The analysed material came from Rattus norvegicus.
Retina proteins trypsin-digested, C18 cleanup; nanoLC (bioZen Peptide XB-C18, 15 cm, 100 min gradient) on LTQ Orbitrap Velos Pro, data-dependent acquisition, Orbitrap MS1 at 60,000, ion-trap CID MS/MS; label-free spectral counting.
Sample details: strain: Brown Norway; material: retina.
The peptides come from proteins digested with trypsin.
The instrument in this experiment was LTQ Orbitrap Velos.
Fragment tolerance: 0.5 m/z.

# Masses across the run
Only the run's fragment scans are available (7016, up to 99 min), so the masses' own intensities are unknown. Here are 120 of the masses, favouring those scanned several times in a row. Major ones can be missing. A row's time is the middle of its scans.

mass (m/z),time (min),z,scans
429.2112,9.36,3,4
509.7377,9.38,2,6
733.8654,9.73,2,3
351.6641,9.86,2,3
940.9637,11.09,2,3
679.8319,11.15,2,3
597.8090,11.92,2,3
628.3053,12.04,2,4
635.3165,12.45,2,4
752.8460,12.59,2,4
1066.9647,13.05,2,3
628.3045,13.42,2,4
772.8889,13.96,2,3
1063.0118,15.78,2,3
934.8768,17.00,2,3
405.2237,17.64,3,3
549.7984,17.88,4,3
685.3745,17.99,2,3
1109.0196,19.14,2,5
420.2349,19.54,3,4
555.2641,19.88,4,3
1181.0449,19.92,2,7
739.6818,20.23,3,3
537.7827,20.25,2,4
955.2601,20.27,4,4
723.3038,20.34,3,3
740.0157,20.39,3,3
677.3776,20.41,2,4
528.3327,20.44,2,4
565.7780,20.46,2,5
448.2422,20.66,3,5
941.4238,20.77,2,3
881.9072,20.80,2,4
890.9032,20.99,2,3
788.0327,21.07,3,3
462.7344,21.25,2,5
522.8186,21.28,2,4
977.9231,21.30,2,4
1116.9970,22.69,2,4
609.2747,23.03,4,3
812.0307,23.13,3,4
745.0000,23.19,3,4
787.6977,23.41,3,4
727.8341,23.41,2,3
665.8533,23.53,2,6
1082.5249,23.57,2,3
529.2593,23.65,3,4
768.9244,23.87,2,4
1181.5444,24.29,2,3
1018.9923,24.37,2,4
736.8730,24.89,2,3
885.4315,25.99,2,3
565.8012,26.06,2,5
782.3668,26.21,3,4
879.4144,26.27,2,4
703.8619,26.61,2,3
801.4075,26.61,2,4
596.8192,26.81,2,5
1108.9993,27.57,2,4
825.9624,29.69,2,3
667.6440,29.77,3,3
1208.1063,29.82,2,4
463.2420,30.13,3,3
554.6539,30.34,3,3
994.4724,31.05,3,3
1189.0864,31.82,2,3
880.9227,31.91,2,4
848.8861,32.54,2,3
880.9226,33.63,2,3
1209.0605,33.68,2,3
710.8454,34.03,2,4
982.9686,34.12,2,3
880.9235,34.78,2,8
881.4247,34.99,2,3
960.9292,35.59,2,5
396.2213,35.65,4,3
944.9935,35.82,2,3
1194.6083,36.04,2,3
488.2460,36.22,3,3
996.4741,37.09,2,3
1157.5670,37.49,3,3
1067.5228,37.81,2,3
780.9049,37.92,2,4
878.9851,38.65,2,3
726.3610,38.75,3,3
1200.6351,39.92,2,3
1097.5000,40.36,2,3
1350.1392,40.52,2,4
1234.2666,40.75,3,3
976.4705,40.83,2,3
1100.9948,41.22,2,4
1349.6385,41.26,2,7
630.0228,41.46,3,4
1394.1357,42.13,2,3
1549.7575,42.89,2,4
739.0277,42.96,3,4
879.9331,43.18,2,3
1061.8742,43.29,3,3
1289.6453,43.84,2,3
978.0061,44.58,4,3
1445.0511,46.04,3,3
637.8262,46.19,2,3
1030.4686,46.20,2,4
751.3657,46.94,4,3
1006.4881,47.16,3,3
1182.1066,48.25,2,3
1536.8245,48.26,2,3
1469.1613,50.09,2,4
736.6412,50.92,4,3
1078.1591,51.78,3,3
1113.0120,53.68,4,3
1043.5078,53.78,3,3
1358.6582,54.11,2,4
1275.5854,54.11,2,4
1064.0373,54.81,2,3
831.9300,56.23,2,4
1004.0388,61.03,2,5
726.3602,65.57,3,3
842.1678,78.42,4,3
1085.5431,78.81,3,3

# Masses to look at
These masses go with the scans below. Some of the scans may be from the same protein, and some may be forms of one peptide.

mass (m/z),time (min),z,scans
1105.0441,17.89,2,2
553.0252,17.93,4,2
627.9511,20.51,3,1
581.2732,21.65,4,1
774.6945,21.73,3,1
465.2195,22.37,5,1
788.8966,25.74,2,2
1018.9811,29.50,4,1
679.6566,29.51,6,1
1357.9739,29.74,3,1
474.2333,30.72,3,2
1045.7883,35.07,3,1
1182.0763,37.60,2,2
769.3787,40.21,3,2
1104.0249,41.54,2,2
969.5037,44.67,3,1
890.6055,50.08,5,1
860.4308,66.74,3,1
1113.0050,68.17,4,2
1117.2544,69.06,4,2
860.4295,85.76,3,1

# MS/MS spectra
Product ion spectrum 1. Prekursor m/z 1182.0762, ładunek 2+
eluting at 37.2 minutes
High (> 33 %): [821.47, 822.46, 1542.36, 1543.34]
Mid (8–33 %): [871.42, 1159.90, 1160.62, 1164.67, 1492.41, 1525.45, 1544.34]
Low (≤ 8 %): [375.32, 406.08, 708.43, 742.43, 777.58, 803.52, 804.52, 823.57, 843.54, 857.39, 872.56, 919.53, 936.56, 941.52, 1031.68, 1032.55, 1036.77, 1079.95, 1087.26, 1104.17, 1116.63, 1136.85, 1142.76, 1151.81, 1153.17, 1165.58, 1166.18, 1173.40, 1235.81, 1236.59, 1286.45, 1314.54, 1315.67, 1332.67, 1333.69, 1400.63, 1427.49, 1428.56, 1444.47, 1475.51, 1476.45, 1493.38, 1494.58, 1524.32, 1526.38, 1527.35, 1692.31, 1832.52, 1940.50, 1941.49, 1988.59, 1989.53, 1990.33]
Interpreted peaks: y3 (375.32), y6 (708.43), y7 (821.47), y8 (936.56), y12 (1332.67), y13 (1492.41), y19++ (1104.17), b6 (742.43), b7 (871.42), b12 (1427.49), b13 (1542.36), b17 (1988.59), y13-NH3 (1475.51), b3-NH3 (406.08), b13-NH3 (1525.45), a11 (1286.45), y7 M+1 (822.46), b7 M+1 (872.56), y12 M+1 (1333.69), b12 M+1 (1428.56), y13-NH3 M+1 (1476.45), y13 M+1 (1493.38), b13-NH3 M+1 (1526.38), b13 M+1 (1543.34)
Peptide: RHEFTAEC[Carbamidomethyl]PSVLDLGFETVR - firm, 99%
Protein: Beta-crystallin A4 (Cryba4, P56374)

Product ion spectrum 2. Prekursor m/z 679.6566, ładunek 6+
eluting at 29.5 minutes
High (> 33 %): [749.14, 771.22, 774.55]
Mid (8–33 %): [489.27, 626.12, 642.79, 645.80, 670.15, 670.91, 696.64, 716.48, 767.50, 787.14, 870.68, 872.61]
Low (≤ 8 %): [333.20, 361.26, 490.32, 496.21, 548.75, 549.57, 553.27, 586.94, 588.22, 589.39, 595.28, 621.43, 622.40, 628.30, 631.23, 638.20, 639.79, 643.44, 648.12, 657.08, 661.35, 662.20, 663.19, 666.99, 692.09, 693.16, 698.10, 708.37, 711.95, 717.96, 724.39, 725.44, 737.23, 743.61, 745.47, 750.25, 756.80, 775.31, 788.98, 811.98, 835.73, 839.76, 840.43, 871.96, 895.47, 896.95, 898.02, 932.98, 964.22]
Interpreted peaks: y3 (361.26), y4 (489.27), y6 (716.48), y21+++ (872.61), b3 (333.20), b4 (496.21), b5 (595.28), b6 (708.37), b14++ (787.14), y4 M+1 (490.32)
Peptide: GFQYVLESDHHSGDYKHFREWGSHAHTFQVQSVR selected as M+1 - good, 90%
Protein: Beta-crystallin A4 (Cryba4, P56374)

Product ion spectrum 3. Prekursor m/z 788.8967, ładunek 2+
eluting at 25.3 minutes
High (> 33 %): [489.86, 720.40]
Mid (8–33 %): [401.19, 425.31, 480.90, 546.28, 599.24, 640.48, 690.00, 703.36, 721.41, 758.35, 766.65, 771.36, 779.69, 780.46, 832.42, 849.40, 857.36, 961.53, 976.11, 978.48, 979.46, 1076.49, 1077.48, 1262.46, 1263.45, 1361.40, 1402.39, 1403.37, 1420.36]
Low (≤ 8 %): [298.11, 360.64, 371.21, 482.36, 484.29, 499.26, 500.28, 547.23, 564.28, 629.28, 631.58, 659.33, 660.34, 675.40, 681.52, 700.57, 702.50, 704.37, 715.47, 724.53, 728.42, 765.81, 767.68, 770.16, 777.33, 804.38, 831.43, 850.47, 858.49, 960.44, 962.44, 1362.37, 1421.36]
Interpreted peaks: y6 (720.40), y6++ (360.64), y7 (849.40), y7++ (425.31), y8 (978.48), y8++ (489.86), y10++ (640.48), y11++ (690.00), b3 (298.11), b4 (484.29), b5 (599.24), b6 (728.42), b7 (857.36), y3-NH3 (371.21), y4-NH3 (499.26), y6-NH3 (703.36), y7-H2O (831.43), y7-NH3 (832.42), y8-H2O (960.44), y8-NH3 (961.53), y8-H2O++ (480.90), y9-NH3 (1076.49), y10-NH3 (1262.46), precursor-H2O++ (779.69), y6-NH3 M+1 (704.37), y6 M+1 (721.41), y7 M+1 (850.47), b7 M+1 (858.49), y8-NH3 M+1 (962.44), y8 M+1 (979.46), y9-NH3 M+1 (1077.48), y10-NH3 M+1 (1263.45)
Peptide: VVVWDEEGFQGRR - firm, 99%
Protein: Beta-crystallin A4 (Cryba4, P56374)

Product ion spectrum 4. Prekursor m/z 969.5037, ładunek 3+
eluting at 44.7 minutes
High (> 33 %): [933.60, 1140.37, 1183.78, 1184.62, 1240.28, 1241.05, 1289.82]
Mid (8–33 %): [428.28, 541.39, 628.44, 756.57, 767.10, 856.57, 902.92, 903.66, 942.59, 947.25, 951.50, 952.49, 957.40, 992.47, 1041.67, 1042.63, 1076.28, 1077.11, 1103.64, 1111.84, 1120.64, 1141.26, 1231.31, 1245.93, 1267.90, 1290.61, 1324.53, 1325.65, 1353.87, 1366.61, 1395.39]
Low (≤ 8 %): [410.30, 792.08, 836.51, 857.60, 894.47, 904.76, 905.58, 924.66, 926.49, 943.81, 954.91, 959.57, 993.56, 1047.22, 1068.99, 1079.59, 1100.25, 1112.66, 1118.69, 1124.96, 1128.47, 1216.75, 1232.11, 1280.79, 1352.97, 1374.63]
Interpreted peaks: y8 (992.47), y9 (1120.64), y10 (1267.90), y11 (1324.53), y13++ (767.10), y16++ (933.60), y18++ (1076.28), y19++ (1111.84), y20++ (1140.37), y21++ (1183.78), y22++ (1240.28), y23++ (1289.82), y24++ (1353.87), y24+++ (902.92), b4 (428.28), b5 (541.39), b6 (628.44), b9 (942.59), b10 (1041.67), b13 (1374.63), b25++ (1366.61), y9-NH3 (1103.64), y22-H2O++ (1231.31), y23-H2O++ (1280.79), b4-H2O (410.30), b8 or b14++ (756.57), b23++ or b12 (1245.93), y8 M+1 (993.56), b10 M+1 (1042.63), y11 M+1 (1325.65)
Peptide: SLKVLSGAWVGFEHAGFQGQQYVLER - firm, 99%
Protein: Beta-crystallin A4 (Cryba4, P56374)

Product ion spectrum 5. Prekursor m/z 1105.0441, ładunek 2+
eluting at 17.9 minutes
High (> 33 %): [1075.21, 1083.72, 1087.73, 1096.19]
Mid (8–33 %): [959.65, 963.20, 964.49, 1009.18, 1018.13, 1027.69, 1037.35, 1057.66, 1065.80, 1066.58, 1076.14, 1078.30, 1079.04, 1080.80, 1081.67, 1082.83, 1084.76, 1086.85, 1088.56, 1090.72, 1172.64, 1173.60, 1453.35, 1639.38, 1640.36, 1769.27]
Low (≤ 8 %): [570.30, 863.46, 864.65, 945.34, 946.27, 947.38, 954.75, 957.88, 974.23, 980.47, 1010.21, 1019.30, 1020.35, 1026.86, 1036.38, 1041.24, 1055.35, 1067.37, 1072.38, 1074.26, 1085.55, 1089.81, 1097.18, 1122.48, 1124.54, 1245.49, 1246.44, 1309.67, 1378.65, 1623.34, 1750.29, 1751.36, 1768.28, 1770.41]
Interpreted peaks: y7 (863.46), y8 (964.49), y10 (1172.64), y11 (1309.67), y16++ (963.20), b8 (1037.35), b10 (1245.49), b17++ (1018.13), y8-NH3 (947.38), y12-H2O (1378.65), y17-H2O++ (1027.69), b8-NH3 (1020.35), precursor-H2O++ (1096.19), y10 M+1 (1173.60), b10 M+1 (1246.44)
Peptide: HFREWGSHAHTFQVQSVR - firm, 99%
Protein: Beta-crystallin A4 (Cryba4, P56374)

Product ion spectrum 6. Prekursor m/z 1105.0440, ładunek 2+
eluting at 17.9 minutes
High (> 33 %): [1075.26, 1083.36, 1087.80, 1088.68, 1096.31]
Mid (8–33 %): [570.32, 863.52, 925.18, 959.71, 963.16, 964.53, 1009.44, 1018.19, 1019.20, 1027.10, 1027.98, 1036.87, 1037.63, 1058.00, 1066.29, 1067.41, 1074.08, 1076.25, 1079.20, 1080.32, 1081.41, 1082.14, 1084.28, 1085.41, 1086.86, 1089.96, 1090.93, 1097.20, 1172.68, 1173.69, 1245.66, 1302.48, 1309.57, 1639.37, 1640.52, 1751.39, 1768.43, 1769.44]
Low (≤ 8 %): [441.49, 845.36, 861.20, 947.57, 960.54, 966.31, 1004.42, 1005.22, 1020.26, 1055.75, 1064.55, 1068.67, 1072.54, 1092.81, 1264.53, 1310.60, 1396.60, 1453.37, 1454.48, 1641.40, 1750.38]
The same precursor as scan 5 and at about the same time. The peaks in common include that scan's y8, y11 and y16++.
Interpreted peaks: y8 (964.53), y11 (1309.57), y12 (1396.60), y13 (1453.37), y14 (1639.37), y15 (1768.43), y16++ (963.16), y7-H2O (845.36), a9 (1080.32), precursor-H2O++ (1096.31), y11 M+1 (1310.60), y13 M+1 (1454.48), y14 M+1 (1640.52), y15 M+1 (1769.44)
Peptide: HFREWGSHAHTFQVQSVR - firm, 99%
Protein: Beta-crystallin A4 (Cryba4, P56374)

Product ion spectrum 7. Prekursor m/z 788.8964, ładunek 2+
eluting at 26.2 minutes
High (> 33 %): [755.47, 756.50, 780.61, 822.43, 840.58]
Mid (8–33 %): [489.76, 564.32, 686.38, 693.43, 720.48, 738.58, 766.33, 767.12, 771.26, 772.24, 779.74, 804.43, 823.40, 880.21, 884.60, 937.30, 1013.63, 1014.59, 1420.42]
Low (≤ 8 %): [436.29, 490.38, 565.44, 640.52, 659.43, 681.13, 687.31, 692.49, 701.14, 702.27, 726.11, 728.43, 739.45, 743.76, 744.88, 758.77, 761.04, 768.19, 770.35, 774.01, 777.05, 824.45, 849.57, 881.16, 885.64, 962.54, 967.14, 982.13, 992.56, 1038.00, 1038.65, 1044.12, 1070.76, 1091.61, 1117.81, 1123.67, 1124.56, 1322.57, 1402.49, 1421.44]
Interpreted peaks: y5 (564.32), y6 (693.43), y7 (822.43), y8 (937.30), y9 (1123.67), b5 (640.52), b6 (755.47), b7 (884.60), b8 (1013.63), b9 (1070.76), y4-NH3 (490.38), y7-H2O (804.43), b4-H2O (436.29), b6-NH3 (738.58), precursor-H2O++ (779.74), y5 M+1 (565.44), b6 M+1 (756.50), y7 M+1 (823.40), b7 M+1 (885.64), b8 M+1 (1014.59), y9 M+1 (1124.56)
Peptide: RVVVWDEEGFQGR - firm, 99%
Protein: Beta-crystallin A4 (Cryba4, P56374)

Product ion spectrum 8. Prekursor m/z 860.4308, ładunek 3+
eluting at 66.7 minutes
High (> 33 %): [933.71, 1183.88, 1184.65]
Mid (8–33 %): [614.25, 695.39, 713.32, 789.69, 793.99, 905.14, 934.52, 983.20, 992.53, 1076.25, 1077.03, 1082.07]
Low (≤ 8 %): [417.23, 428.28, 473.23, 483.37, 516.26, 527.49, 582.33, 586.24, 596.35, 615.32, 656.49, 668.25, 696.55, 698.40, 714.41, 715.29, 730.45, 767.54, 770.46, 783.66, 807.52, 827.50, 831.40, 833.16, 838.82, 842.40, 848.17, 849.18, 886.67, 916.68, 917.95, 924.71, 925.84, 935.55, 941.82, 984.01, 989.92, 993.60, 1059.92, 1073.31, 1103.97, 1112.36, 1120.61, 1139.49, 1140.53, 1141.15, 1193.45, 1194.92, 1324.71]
Interpreted peaks: no assignments
Peptide: unidentified

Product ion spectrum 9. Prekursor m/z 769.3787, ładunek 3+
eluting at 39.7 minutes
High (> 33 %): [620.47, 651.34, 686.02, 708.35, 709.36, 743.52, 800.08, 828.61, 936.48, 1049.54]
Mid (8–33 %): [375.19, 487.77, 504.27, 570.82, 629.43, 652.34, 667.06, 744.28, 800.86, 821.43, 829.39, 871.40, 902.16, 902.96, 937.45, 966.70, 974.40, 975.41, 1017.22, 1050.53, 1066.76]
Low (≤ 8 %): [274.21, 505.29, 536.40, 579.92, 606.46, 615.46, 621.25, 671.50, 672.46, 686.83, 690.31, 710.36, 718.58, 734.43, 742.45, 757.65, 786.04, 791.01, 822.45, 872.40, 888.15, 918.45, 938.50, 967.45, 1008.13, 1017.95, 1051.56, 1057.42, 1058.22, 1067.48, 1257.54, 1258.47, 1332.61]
Against scan 1, the neutral mass is about 57.02 Da lighter. The peaks in common include scan 1's b6, b7, y3, y6, y7, y8 and y12.
Interpreted peaks: y2 (274.21), y3 (375.19), y4 (504.27), y5 (651.34), y6 (708.35), y7 (821.43), y8 (936.48), y9 (1049.54), y12 (1332.61), y12++ (667.06), y13++ (718.58), b6 (742.45), b7 (871.40), b8 (974.40), b8++ (487.77), b9++ (536.40), b10++ (579.92), b11 (1257.54), b11++ (629.43), b12++ (686.02), b13++ (743.52), b14++ (800.08), b15++ (828.61), b16++ (902.16), b17++ (966.70), b18++ (1017.22), y6-H2O (690.31), y8-H2O (918.45), b10-H2O++ (570.82), b11-H2O++ (620.47), b13-H2O++ (734.43), b14-H2O++ (791.01), b18-H2O++ (1008.13), b19++ or y19-H2O++ (1066.76), y4 M+1 (505.29), y5 M+1 (652.34), y6 M+1 (709.36), y7 M+1 (822.45), b7 M+1 (872.40), y8 M+1 (937.45), b8 M+1 (975.41), y9 M+1 (1050.53), b11 M+1 (1258.47)
Peptide: RHEFTAECPSVLDLGFETVR - firm, 99%
Protein: Beta-crystallin A4 (Cryba4, P56374)

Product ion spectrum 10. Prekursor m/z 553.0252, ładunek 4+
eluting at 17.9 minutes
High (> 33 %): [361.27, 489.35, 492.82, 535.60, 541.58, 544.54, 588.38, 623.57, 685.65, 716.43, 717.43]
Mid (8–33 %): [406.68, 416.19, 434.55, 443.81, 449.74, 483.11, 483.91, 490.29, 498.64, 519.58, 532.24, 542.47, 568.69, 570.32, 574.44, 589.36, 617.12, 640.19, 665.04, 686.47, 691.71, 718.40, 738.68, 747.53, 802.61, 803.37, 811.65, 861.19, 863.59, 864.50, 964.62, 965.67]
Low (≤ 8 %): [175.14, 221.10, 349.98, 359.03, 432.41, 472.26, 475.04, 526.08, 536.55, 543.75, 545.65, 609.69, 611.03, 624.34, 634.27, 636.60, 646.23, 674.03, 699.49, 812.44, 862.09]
Interpreted peaks: y1 (175.14), y3 (361.27), y4 (489.35), y5 (588.38), y6 (716.43), y7 (863.59), y7++ (432.41), y8 (964.62), y8++ (483.11), y17+++ (691.71), b3++ (221.10), b4 (570.32), b8++ (519.58), b10++ (623.57), b10+++ (416.19), b11++ (674.03), b11+++ (449.74), b12++ (747.53), b12+++ (498.64), b14++ (861.19), b14+++ (574.44), b15+++ (617.12), y4-NH3 (472.26), b11-H2O++ (665.04), b13-H2O++ (802.61), b13++ or y14-H2O++ (811.65), y4 M+1 (490.29), y5 M+1 (589.36), y6 M+1 (717.43), y7 M+1 (864.50)
Peptide: HFREWGSHAHTFQVQSVR - firm, 99%
Protein: Beta-crystallin A4 (Cryba4, P56374)

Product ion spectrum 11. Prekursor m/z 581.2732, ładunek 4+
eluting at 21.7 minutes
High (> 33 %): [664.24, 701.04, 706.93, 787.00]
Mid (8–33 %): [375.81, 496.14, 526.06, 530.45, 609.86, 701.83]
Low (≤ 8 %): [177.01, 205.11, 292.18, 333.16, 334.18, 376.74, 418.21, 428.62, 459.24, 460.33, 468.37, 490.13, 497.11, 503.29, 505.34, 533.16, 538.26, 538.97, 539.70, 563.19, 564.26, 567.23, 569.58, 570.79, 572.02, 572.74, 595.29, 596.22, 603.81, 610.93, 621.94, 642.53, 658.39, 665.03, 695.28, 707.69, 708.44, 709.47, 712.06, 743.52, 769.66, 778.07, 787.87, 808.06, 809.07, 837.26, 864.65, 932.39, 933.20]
Interpreted peaks: y3 (459.24), y5++ (375.81), y10++ (642.53), y15+++ (609.86), y16+++ (664.24), y17+++ (706.93), b2 (205.11), b3 (333.16), b4 (496.14), b5 (595.29), b12++ (701.04), b14++ (787.00), a2 (177.01), y3 M+1 (460.33), b4 M+1 (497.11), b5 M+1 (596.22)
Peptide: GFQYVLESDHHSGDYKHFR - firm, 99%
Protein: Beta-crystallin A4 (Cryba4, P56374)

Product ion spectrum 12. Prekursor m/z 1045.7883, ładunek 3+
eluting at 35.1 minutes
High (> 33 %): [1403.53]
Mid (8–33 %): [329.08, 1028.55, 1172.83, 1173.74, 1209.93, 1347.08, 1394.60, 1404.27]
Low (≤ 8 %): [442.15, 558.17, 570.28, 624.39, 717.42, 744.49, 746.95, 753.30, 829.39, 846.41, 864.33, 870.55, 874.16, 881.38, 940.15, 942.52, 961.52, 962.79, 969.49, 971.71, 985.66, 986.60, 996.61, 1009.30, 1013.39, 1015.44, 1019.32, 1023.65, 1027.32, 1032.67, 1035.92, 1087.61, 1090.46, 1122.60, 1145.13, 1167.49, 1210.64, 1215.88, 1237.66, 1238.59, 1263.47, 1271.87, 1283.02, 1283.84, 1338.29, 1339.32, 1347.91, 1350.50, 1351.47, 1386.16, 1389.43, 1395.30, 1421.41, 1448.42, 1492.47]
Interpreted peaks: y3 (329.08), y5 (570.28), y6 (717.42), y7 (846.41), y8 (961.52), y9 (1090.46), b17++ (1087.61), b18++ (1145.13), b19++ (1209.93), b20++ (1283.02), b21++ (1347.08), b22++ (1403.53), b22-H2O++ (1394.60)
Peptide: LQANWNREEEEEEEEEEDEFQIPGR selected as M+1 - good, 90%
Protein: Spartin (Spart, E9PT90)

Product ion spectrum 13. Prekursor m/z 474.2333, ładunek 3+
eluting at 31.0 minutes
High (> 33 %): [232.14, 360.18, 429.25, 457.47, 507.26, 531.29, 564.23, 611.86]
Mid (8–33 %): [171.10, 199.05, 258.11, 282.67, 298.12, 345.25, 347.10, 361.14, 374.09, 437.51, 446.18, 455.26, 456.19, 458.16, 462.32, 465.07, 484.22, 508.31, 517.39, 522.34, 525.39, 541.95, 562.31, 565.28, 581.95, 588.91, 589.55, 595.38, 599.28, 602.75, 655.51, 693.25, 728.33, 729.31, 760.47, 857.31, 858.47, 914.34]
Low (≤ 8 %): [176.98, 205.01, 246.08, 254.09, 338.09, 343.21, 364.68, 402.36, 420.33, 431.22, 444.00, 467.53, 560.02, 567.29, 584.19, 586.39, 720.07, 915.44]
Against scan 7, this peptide measures about 156.10 Da lighter. The peaks in common include that scan's y5 and y6. Moved by the same mass: that scan's b5 to 484.22 (b4 here), b6 to 599.28 (b5 here), b7 to 728.33 (b6 here), b8 to 857.31 (b7 here), b9 to 914.34 (b8 here).
Interpreted peaks: y2 (232.14), y3 (360.18), y4 (507.26), y4++ (254.09), y5 (564.23), y5++ (282.67), y6 (693.25), y6++ (347.10), y9++ (562.31), y10++ (611.86), b2 (199.05), b3 (298.12), b4 (484.22), b5 (599.28), b6 (728.33), b6++ (364.68), b7 (857.31), b7++ (429.25), b8 (914.34), b8++ (457.47), b9++ (531.29), b10++ (595.38), y6-H2O++ (338.09), y10-H2O++ (602.75), b7-H2O++ (420.33), b9-H2O++ (522.34), b10-H2O++ (586.39), a2 (171.10), a4 (456.19), y3 M+1 (361.14), y4 M+1 (508.31), y5 M+1 (565.28), b6 M+1 (729.31), b7 M+1 (858.47), b8 M+1 (915.44)
Peptide: VVVWDEEGFQGR - firm, 99%
Protein: Beta-crystallin A4 (Cryba4, P56374)

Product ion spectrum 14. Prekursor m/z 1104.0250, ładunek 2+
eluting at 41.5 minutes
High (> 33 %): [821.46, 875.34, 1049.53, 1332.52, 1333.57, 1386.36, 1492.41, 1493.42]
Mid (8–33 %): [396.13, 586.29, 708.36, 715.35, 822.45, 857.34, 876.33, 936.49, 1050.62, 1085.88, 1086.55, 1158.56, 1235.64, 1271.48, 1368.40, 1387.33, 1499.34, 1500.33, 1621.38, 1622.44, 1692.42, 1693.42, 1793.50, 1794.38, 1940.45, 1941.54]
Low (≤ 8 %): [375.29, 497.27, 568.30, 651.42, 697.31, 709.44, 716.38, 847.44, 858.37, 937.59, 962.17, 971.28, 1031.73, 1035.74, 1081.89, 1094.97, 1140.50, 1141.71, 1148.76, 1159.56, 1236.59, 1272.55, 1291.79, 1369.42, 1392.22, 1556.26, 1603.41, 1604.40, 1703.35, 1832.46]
Relative to scan 9, this peptide measures about 99.08 Da lighter. Recurring here: that scan's y3, y6, y7, y8, y9 and y12. Moved by the same mass: scan 9's b8 to 875.34 (b7 here).
Interpreted peaks: y3 (375.29), y6 (708.36), y7 (821.46), y8 (936.49), y9 (1049.53), y11 (1235.64), y12 (1332.52), y13 (1492.41), y14 (1621.38), y15 (1692.42), y16 (1793.50), y17 (1940.45), b5 (586.29), b6 (715.35), b7 (875.34), b11 (1271.48), b12 (1386.36), b13 (1499.34), b15 (1703.35), b16 (1832.46), y14-H2O (1603.41), b3-H2O (396.13), b4-H2O (497.27), b5-H2O (568.30), b6-H2O (697.31), b7-H2O (857.34), b12-H2O (1368.40), precursor-H2O++ (1094.97), y6 M+1 (709.44), b6 M+1 (716.38), y7 M+1 (822.45), b7-H2O M+1 (858.37), b7 M+1 (876.33), y8 M+1 (937.59), y9 M+1 (1050.62), y11 M+1 (1236.59), b11 M+1 (1272.55), y12 M+1 (1333.57), b12-H2O M+1 (1369.42), b12 M+1 (1387.33), y13 M+1 (1493.42), b13 M+1 (1500.33), y14-H2O M+1 (1604.40), y14 M+1 (1622.44), y15 M+1 (1693.42), y16 M+1 (1794.38), y17 M+1 (1941.54)
Peptide: HEFTAEC[Carbamidomethyl]PSVLDLGFETVR - firm, 99%
Protein: Beta-crystallin A4 (Cryba4, P56374)

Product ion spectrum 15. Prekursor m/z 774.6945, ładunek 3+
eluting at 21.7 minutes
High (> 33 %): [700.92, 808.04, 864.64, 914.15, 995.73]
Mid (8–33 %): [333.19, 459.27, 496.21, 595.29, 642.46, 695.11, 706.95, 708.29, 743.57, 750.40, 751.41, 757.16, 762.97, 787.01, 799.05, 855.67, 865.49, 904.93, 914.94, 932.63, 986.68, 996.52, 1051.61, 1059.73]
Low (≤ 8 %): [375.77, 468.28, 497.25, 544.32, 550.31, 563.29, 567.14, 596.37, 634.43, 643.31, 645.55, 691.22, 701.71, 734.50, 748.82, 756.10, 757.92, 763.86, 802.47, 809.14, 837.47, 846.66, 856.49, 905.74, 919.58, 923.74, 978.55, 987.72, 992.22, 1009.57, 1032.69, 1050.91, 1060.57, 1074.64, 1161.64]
Same neutral mass as scan 11, in a different charge state and at about the same time. Shared peaks include that scan's b4, b5, b12++, b14++, y3, y5++, y10++ and y17+++.
Interpreted peaks: y3 (459.27), y5 (750.40), y5++ (375.77), y8 (1009.57), y10++ (642.46), y12++ (743.57), y13++ (808.04), y14++ (864.64), y15++ (914.15), y16++ (995.73), y17++ (1059.73), y17+++ (706.95), b3 (333.19), b4 (496.21), b5 (595.29), b6 (708.29), b7 (837.47), b12++ (700.92), b14++ (787.01), b16++ (932.63), b18++ (1074.64), y13-H2O++ (799.05), y15-H2O++ (904.93), y16-H2O++ (986.68), b4 M+1 (497.25), b5 M+1 (596.37), y5 M+1 (751.41)
Peptide: GFQYVLESDHHSGDYKHFR - firm, 99%
Protein: Beta-crystallin A4 (Cryba4, P56374)

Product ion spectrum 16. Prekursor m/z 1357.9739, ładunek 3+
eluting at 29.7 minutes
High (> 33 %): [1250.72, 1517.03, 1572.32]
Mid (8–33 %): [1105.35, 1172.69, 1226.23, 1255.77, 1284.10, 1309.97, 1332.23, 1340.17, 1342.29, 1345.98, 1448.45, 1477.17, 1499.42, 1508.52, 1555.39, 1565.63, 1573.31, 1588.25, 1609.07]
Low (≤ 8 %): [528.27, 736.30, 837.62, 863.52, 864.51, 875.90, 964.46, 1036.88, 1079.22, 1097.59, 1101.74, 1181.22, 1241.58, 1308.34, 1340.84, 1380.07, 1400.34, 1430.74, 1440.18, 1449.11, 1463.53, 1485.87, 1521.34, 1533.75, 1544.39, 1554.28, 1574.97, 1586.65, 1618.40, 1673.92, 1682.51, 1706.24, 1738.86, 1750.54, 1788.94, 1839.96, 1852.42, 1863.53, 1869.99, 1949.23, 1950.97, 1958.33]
Relative to scan 15, this peptide measures about 1749.84 Da heavier. Shifted by that mass, divided by the ion's charge: that scan's b18++ to 1949.23 (b33++ here), y5++ to 1250.72 (y20++ here), y10++ to 1517.03 (y25++ here), y12++ to 1618.40 (y27++ here), y15++ to 1788.94 (y30++ here).
Interpreted peaks: y7 (863.52), y8 (964.46), y10 (1172.69), y18++ (1105.35), y20++ (1250.72), y21++ (1308.34), y23++ (1380.07), y24++ (1448.45), y25++ (1517.03), y26++ (1574.97), y27++ (1618.40), y27+++ (1079.22), y30++ (1788.94), b12 (1400.34), b14 (1572.32), b21++ (1309.97), b33++ (1949.23), y26-H2O++ (1565.63), y27-H2O++ (1609.07), y32-H2O+++ (1284.10), b25-H2O++ (1477.17), y25-H2O++ or y25-NH3++ (1508.52), b14 M+1 (1573.31)
Peptide: GFQYVLESDHHSGDYKHFREWGSHAHTFQVQSVR - firm, 99%
Protein: Beta-crystallin A4 (Cryba4, P56374)

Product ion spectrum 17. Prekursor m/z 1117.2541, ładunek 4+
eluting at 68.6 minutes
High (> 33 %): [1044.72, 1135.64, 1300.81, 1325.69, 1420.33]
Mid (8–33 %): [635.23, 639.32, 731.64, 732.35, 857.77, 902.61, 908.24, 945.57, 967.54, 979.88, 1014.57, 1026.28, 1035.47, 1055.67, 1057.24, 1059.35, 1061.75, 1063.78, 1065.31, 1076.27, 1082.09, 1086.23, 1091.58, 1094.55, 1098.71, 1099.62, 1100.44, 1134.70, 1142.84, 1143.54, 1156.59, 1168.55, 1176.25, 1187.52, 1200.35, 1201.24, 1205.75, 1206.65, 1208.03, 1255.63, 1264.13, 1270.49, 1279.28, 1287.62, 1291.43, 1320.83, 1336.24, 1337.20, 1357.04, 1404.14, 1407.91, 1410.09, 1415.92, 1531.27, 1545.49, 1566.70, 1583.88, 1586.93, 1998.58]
Interpreted peaks: no assignments
Peptide: no confident match

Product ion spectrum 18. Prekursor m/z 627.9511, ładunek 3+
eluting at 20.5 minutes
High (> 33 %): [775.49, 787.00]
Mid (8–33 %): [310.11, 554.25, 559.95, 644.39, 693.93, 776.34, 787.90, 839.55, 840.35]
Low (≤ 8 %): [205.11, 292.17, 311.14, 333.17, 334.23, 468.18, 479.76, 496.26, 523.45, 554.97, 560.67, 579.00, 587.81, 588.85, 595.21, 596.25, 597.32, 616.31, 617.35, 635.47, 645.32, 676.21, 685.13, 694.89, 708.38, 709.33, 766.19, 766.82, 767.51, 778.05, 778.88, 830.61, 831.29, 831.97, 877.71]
Compared with scan 15, the neutral mass is about 440.23 Da lighter. Shared peaks include scan 15's b3, b4, b5, b6 and b14++. Moved by the same mass, divided by the ion's charge: scan 15's y5 to 310.11 (y2 here), y12++ to 523.45 (y9++ here), y13++ to 587.81 (y10++ here), y14++ to 644.39 (y11++ here), y15++ to 693.93 (y12++ here).
Interpreted peaks: y2 (310.11), y9++ (523.45), y10++ (587.81), y11++ (644.39), y12++ (693.93), y13++ (775.49), y14++ (839.55), y14+++ (559.95), b2 (205.11), b3 (333.17), b4 (496.26), b5 (595.21), b6 (708.38), b14++ (787.00), y2-H2O (292.17), y14-H2O+++ or y14-NH3+++ (554.25), b5 M+1 (596.25), b6 M+1 (709.33)
Peptide: GFQYVLESDHHSGDYK - firm, 99%
Protein: Beta-crystallin A4 (Cryba4, P56374)

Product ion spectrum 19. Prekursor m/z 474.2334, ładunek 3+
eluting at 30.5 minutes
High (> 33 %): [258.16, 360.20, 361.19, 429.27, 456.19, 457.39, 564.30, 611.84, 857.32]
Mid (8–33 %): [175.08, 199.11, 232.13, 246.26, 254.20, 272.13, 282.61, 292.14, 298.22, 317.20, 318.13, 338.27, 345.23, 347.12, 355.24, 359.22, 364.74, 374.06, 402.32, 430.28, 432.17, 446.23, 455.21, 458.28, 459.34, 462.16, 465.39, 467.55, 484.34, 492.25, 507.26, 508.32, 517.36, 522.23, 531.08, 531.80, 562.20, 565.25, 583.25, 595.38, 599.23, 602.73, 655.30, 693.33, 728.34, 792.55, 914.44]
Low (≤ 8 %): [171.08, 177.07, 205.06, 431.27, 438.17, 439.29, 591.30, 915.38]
Same precursor as scan 13 and at about the same time. Recurring here: that scan's y4, y4++, y5, y5++, y6, y6++, y9++ and y10++.
Interpreted peaks: y1 (175.08), y2 (232.13), y3 (360.20), y4 (507.26), y4++ (254.20), y5 (564.30), y5++ (282.61), y6 (693.33), y6++ (347.12), y9++ (562.20), y10++ (611.84), b2 (199.11), b3 (298.22), b4 (484.34), b5 (599.23), b6 (728.34), b6++ (364.74), b7 (857.32), b7++ (429.27), b8 (914.44), b9++ (531.08), b10++ (595.38), b9-H2O++ (522.23), a2 (171.08), y5 M+1 (565.25), b8 M+1 (915.38)
Peptide: VVVWDEEGFQGR - firm, 99%
Protein: Beta-crystallin A4 (Cryba4, P56374)

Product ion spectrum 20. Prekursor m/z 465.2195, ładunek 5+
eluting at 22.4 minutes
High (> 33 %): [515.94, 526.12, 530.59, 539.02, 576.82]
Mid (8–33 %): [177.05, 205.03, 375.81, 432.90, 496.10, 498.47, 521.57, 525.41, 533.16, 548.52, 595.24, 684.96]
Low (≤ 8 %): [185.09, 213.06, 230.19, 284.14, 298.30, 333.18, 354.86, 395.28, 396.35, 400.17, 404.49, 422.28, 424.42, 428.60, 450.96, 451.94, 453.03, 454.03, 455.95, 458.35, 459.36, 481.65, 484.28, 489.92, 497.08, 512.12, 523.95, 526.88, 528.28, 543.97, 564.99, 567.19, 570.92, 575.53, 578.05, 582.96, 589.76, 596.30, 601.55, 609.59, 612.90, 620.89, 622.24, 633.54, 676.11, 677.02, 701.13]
The same neutral mass as scan 15, in a different charge state. The peaks in common include scan 15's b3, b5 and y5++.
Interpreted peaks: y5++ (375.81), y13+++ (539.02), y14+++ (576.82), b2 (205.03), b3 (333.18), b5 (595.24), a2 (177.05), b4 or y12+++ (496.10), b5 M+1 (596.30)
Peptide: GFQYVLESDHHSGDYKHFR - firm, 99%
Protein: Beta-crystallin A4 (Cryba4, P56374)

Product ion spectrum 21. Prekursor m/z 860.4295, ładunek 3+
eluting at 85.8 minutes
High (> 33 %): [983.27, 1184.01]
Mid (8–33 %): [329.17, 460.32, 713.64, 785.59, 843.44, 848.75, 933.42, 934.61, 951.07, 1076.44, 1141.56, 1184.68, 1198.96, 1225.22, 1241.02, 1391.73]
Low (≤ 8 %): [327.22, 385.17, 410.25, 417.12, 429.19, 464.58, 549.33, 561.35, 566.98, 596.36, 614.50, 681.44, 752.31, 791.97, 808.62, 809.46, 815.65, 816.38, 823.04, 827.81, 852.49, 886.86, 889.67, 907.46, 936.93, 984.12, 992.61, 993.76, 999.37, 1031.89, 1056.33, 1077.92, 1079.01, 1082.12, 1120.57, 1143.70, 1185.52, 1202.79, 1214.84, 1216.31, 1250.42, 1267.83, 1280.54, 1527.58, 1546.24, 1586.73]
Interpreted peaks: no assignments
Peptide: not identified

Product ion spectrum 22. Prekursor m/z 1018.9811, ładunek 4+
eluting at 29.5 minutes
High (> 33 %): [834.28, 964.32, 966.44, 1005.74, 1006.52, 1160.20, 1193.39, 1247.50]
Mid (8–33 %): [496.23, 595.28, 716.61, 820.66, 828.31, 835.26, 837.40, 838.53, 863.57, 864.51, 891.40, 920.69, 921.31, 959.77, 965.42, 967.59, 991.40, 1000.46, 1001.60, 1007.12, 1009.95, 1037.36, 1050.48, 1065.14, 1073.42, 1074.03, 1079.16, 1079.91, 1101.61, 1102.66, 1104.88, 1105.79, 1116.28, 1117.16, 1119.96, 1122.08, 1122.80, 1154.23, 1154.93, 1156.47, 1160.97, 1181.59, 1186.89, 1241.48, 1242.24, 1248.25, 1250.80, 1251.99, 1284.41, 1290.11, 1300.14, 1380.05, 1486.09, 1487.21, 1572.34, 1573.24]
Interpreted peaks: y7 (863.57), y8 (964.32), y9 (1101.61), y18++ (1104.88), y20++ (1250.80), y20+++ (834.28), y23++ (1380.05), y23+++ (920.69), y24+++ (966.44), y30+++ (1193.39), y31+++ (1247.50), y32+++ (1290.11), b4 (496.23), b5 (595.28), b7 (837.40), b25++ (1486.09), y29+++ or y19-H2O++ (1160.20), y7 M+1 (864.51), y8 M+1 (965.42), y9 M+1 (1102.66)
Peptide: GFQYVLESDHHSGDYKHFREWGSHAHTFQVQSVR selected as M+1 - firm, 98%
Protein: Beta-crystallin A4 (Cryba4, P56374)

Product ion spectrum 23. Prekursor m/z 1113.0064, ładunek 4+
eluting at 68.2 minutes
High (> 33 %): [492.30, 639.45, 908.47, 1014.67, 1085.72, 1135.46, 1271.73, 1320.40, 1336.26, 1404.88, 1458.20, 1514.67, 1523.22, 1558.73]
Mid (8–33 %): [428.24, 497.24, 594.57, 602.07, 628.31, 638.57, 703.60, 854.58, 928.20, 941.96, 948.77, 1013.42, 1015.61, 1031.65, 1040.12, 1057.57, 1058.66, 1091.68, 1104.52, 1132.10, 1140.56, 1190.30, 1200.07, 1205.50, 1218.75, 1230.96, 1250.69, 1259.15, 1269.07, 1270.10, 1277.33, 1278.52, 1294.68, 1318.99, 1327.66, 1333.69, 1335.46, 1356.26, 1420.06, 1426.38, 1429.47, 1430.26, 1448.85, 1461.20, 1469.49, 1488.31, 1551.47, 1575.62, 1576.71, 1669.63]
Interpreted peaks: y4 (492.30), y5 (639.45), y7 (854.58), y8 (1014.67), y13 (1514.67), y19++ (1085.72), y20++ (1135.46), y23++ (1278.52), y24++ (1336.26), y25++ (1429.47), y27++ (1523.22), y28++ (1558.73), b4 (428.24), b8 (908.47), b11 (1205.50), b12 (1333.69), b21++ (1140.56), b36+++ (1320.40), b24-H2O++ (1277.33), y8 M+1 (1015.61)
Peptide: KGELSDDYPSLQAMGWDGTEVGSFHVQSGAWVC[Carbamidomethyl]SQFPGYR - good, 90%
Protein: Beta-crystallin A4 (Cryba4, P56374)

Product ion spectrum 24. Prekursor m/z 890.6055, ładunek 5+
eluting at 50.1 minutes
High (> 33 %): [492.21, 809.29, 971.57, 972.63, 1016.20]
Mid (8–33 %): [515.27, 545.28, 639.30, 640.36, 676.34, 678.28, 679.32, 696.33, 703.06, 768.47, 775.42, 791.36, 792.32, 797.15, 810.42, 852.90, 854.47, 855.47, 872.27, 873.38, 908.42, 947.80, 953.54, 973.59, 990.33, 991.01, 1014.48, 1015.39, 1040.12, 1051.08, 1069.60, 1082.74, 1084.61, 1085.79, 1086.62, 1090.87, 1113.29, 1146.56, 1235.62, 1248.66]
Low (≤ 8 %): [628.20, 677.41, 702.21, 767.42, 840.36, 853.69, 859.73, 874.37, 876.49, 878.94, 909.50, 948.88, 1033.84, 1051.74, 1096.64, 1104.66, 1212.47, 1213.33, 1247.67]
Same neutral mass as scan 23, at another charge, but 18 min earlier. Shared peaks include scan 23's b8, y4, y5, y7 and y8.
Interpreted peaks: y4 (492.21), y5 (639.30), y6 (767.42), y7 (854.47), y8 (1014.48), y23+++ (852.90), y25+++ (953.54), y27+++ (1016.20), b5 (515.27), b8 (908.42), b13++ (703.06), b14++ (768.47), b15++ (797.15), b20++ (1090.87), b23++ (1212.47), b30+++ (1051.08), y5 M+1 (640.36), b8 M+1 (909.50), y8 M+1 (1015.39)
Peptide: KGELSDDYPSLQAMGWDGTEVGSFHVQSGAWVC[Carbamidomethyl]SQFPGYR - good, 90%
Protein: Beta-crystallin A4 (Cryba4, P56374)

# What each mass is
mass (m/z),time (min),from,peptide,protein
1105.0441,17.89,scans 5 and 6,HFREWGSHAHTFQVQSVR,Cryba4
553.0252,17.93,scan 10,HFREWGSHAHTFQVQSVR,Cryba4
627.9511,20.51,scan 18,GFQYVLESDHHSGDYK,Cryba4
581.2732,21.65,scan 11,GFQYVLESDHHSGDYKHFR,Cryba4
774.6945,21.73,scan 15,GFQYVLESDHHSGDYKHFR,Cryba4
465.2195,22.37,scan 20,GFQYVLESDHHSGDYKHFR,Cryba4
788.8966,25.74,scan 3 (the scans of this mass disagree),VVVWDEEGFQGRR,Cryba4
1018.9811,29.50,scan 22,GFQYVLESDHHSGDYKHFREWGSHAHTFQVQSVR selected as M+1,Cryba4
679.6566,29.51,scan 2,GFQYVLESDHHSGDYKHFREWGSHAHTFQVQSVR selected as M+1,Cryba4
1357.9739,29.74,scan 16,GFQYVLESDHHSGDYKHFREWGSHAHTFQVQSVR,Cryba4
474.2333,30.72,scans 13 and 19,VVVWDEEGFQGR,Cryba4
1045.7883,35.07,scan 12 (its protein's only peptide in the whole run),LQANWNREEEEEEEEEEDEFQIPGR selected as M+1,Spart (rests on one peptide)
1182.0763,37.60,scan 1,RHEFTAEC[Carbamidomethyl]PSVLDLGFETVR,Cryba4
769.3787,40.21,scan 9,RHEFTAECPSVLDLGFETVR,Cryba4
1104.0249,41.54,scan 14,HEFTAEC[Carbamidomethyl]PSVLDLGFETVR,Cryba4
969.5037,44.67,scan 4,SLKVLSGAWVGFEHAGFQGQQYVLER,Cryba4
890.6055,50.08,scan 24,KGELSDDYPSLQAMGWDGTEVGSFHVQSGAWVC[Carbamidomethyl]SQFPGYR,Cryba4
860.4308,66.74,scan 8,unlabelled,-
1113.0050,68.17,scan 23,KGELSDDYPSLQAMGWDGTEVGSFHVQSGAWVC[Carbamidomethyl]SQFPGYR,Cryba4
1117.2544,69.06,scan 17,unlabelled,-
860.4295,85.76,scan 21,unlabelled,-

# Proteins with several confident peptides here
- Scans 1, 2, 3, 4, 5, 6, 7, 9, 10, 11, 13, 14, 15, 16, 18, 19, 20, 22, 23 and 24: 11 peptides of Beta-crystallin A4 (Cryba4, P56374). These scans cover residues 13-71 and 119-192 of its 196 residues.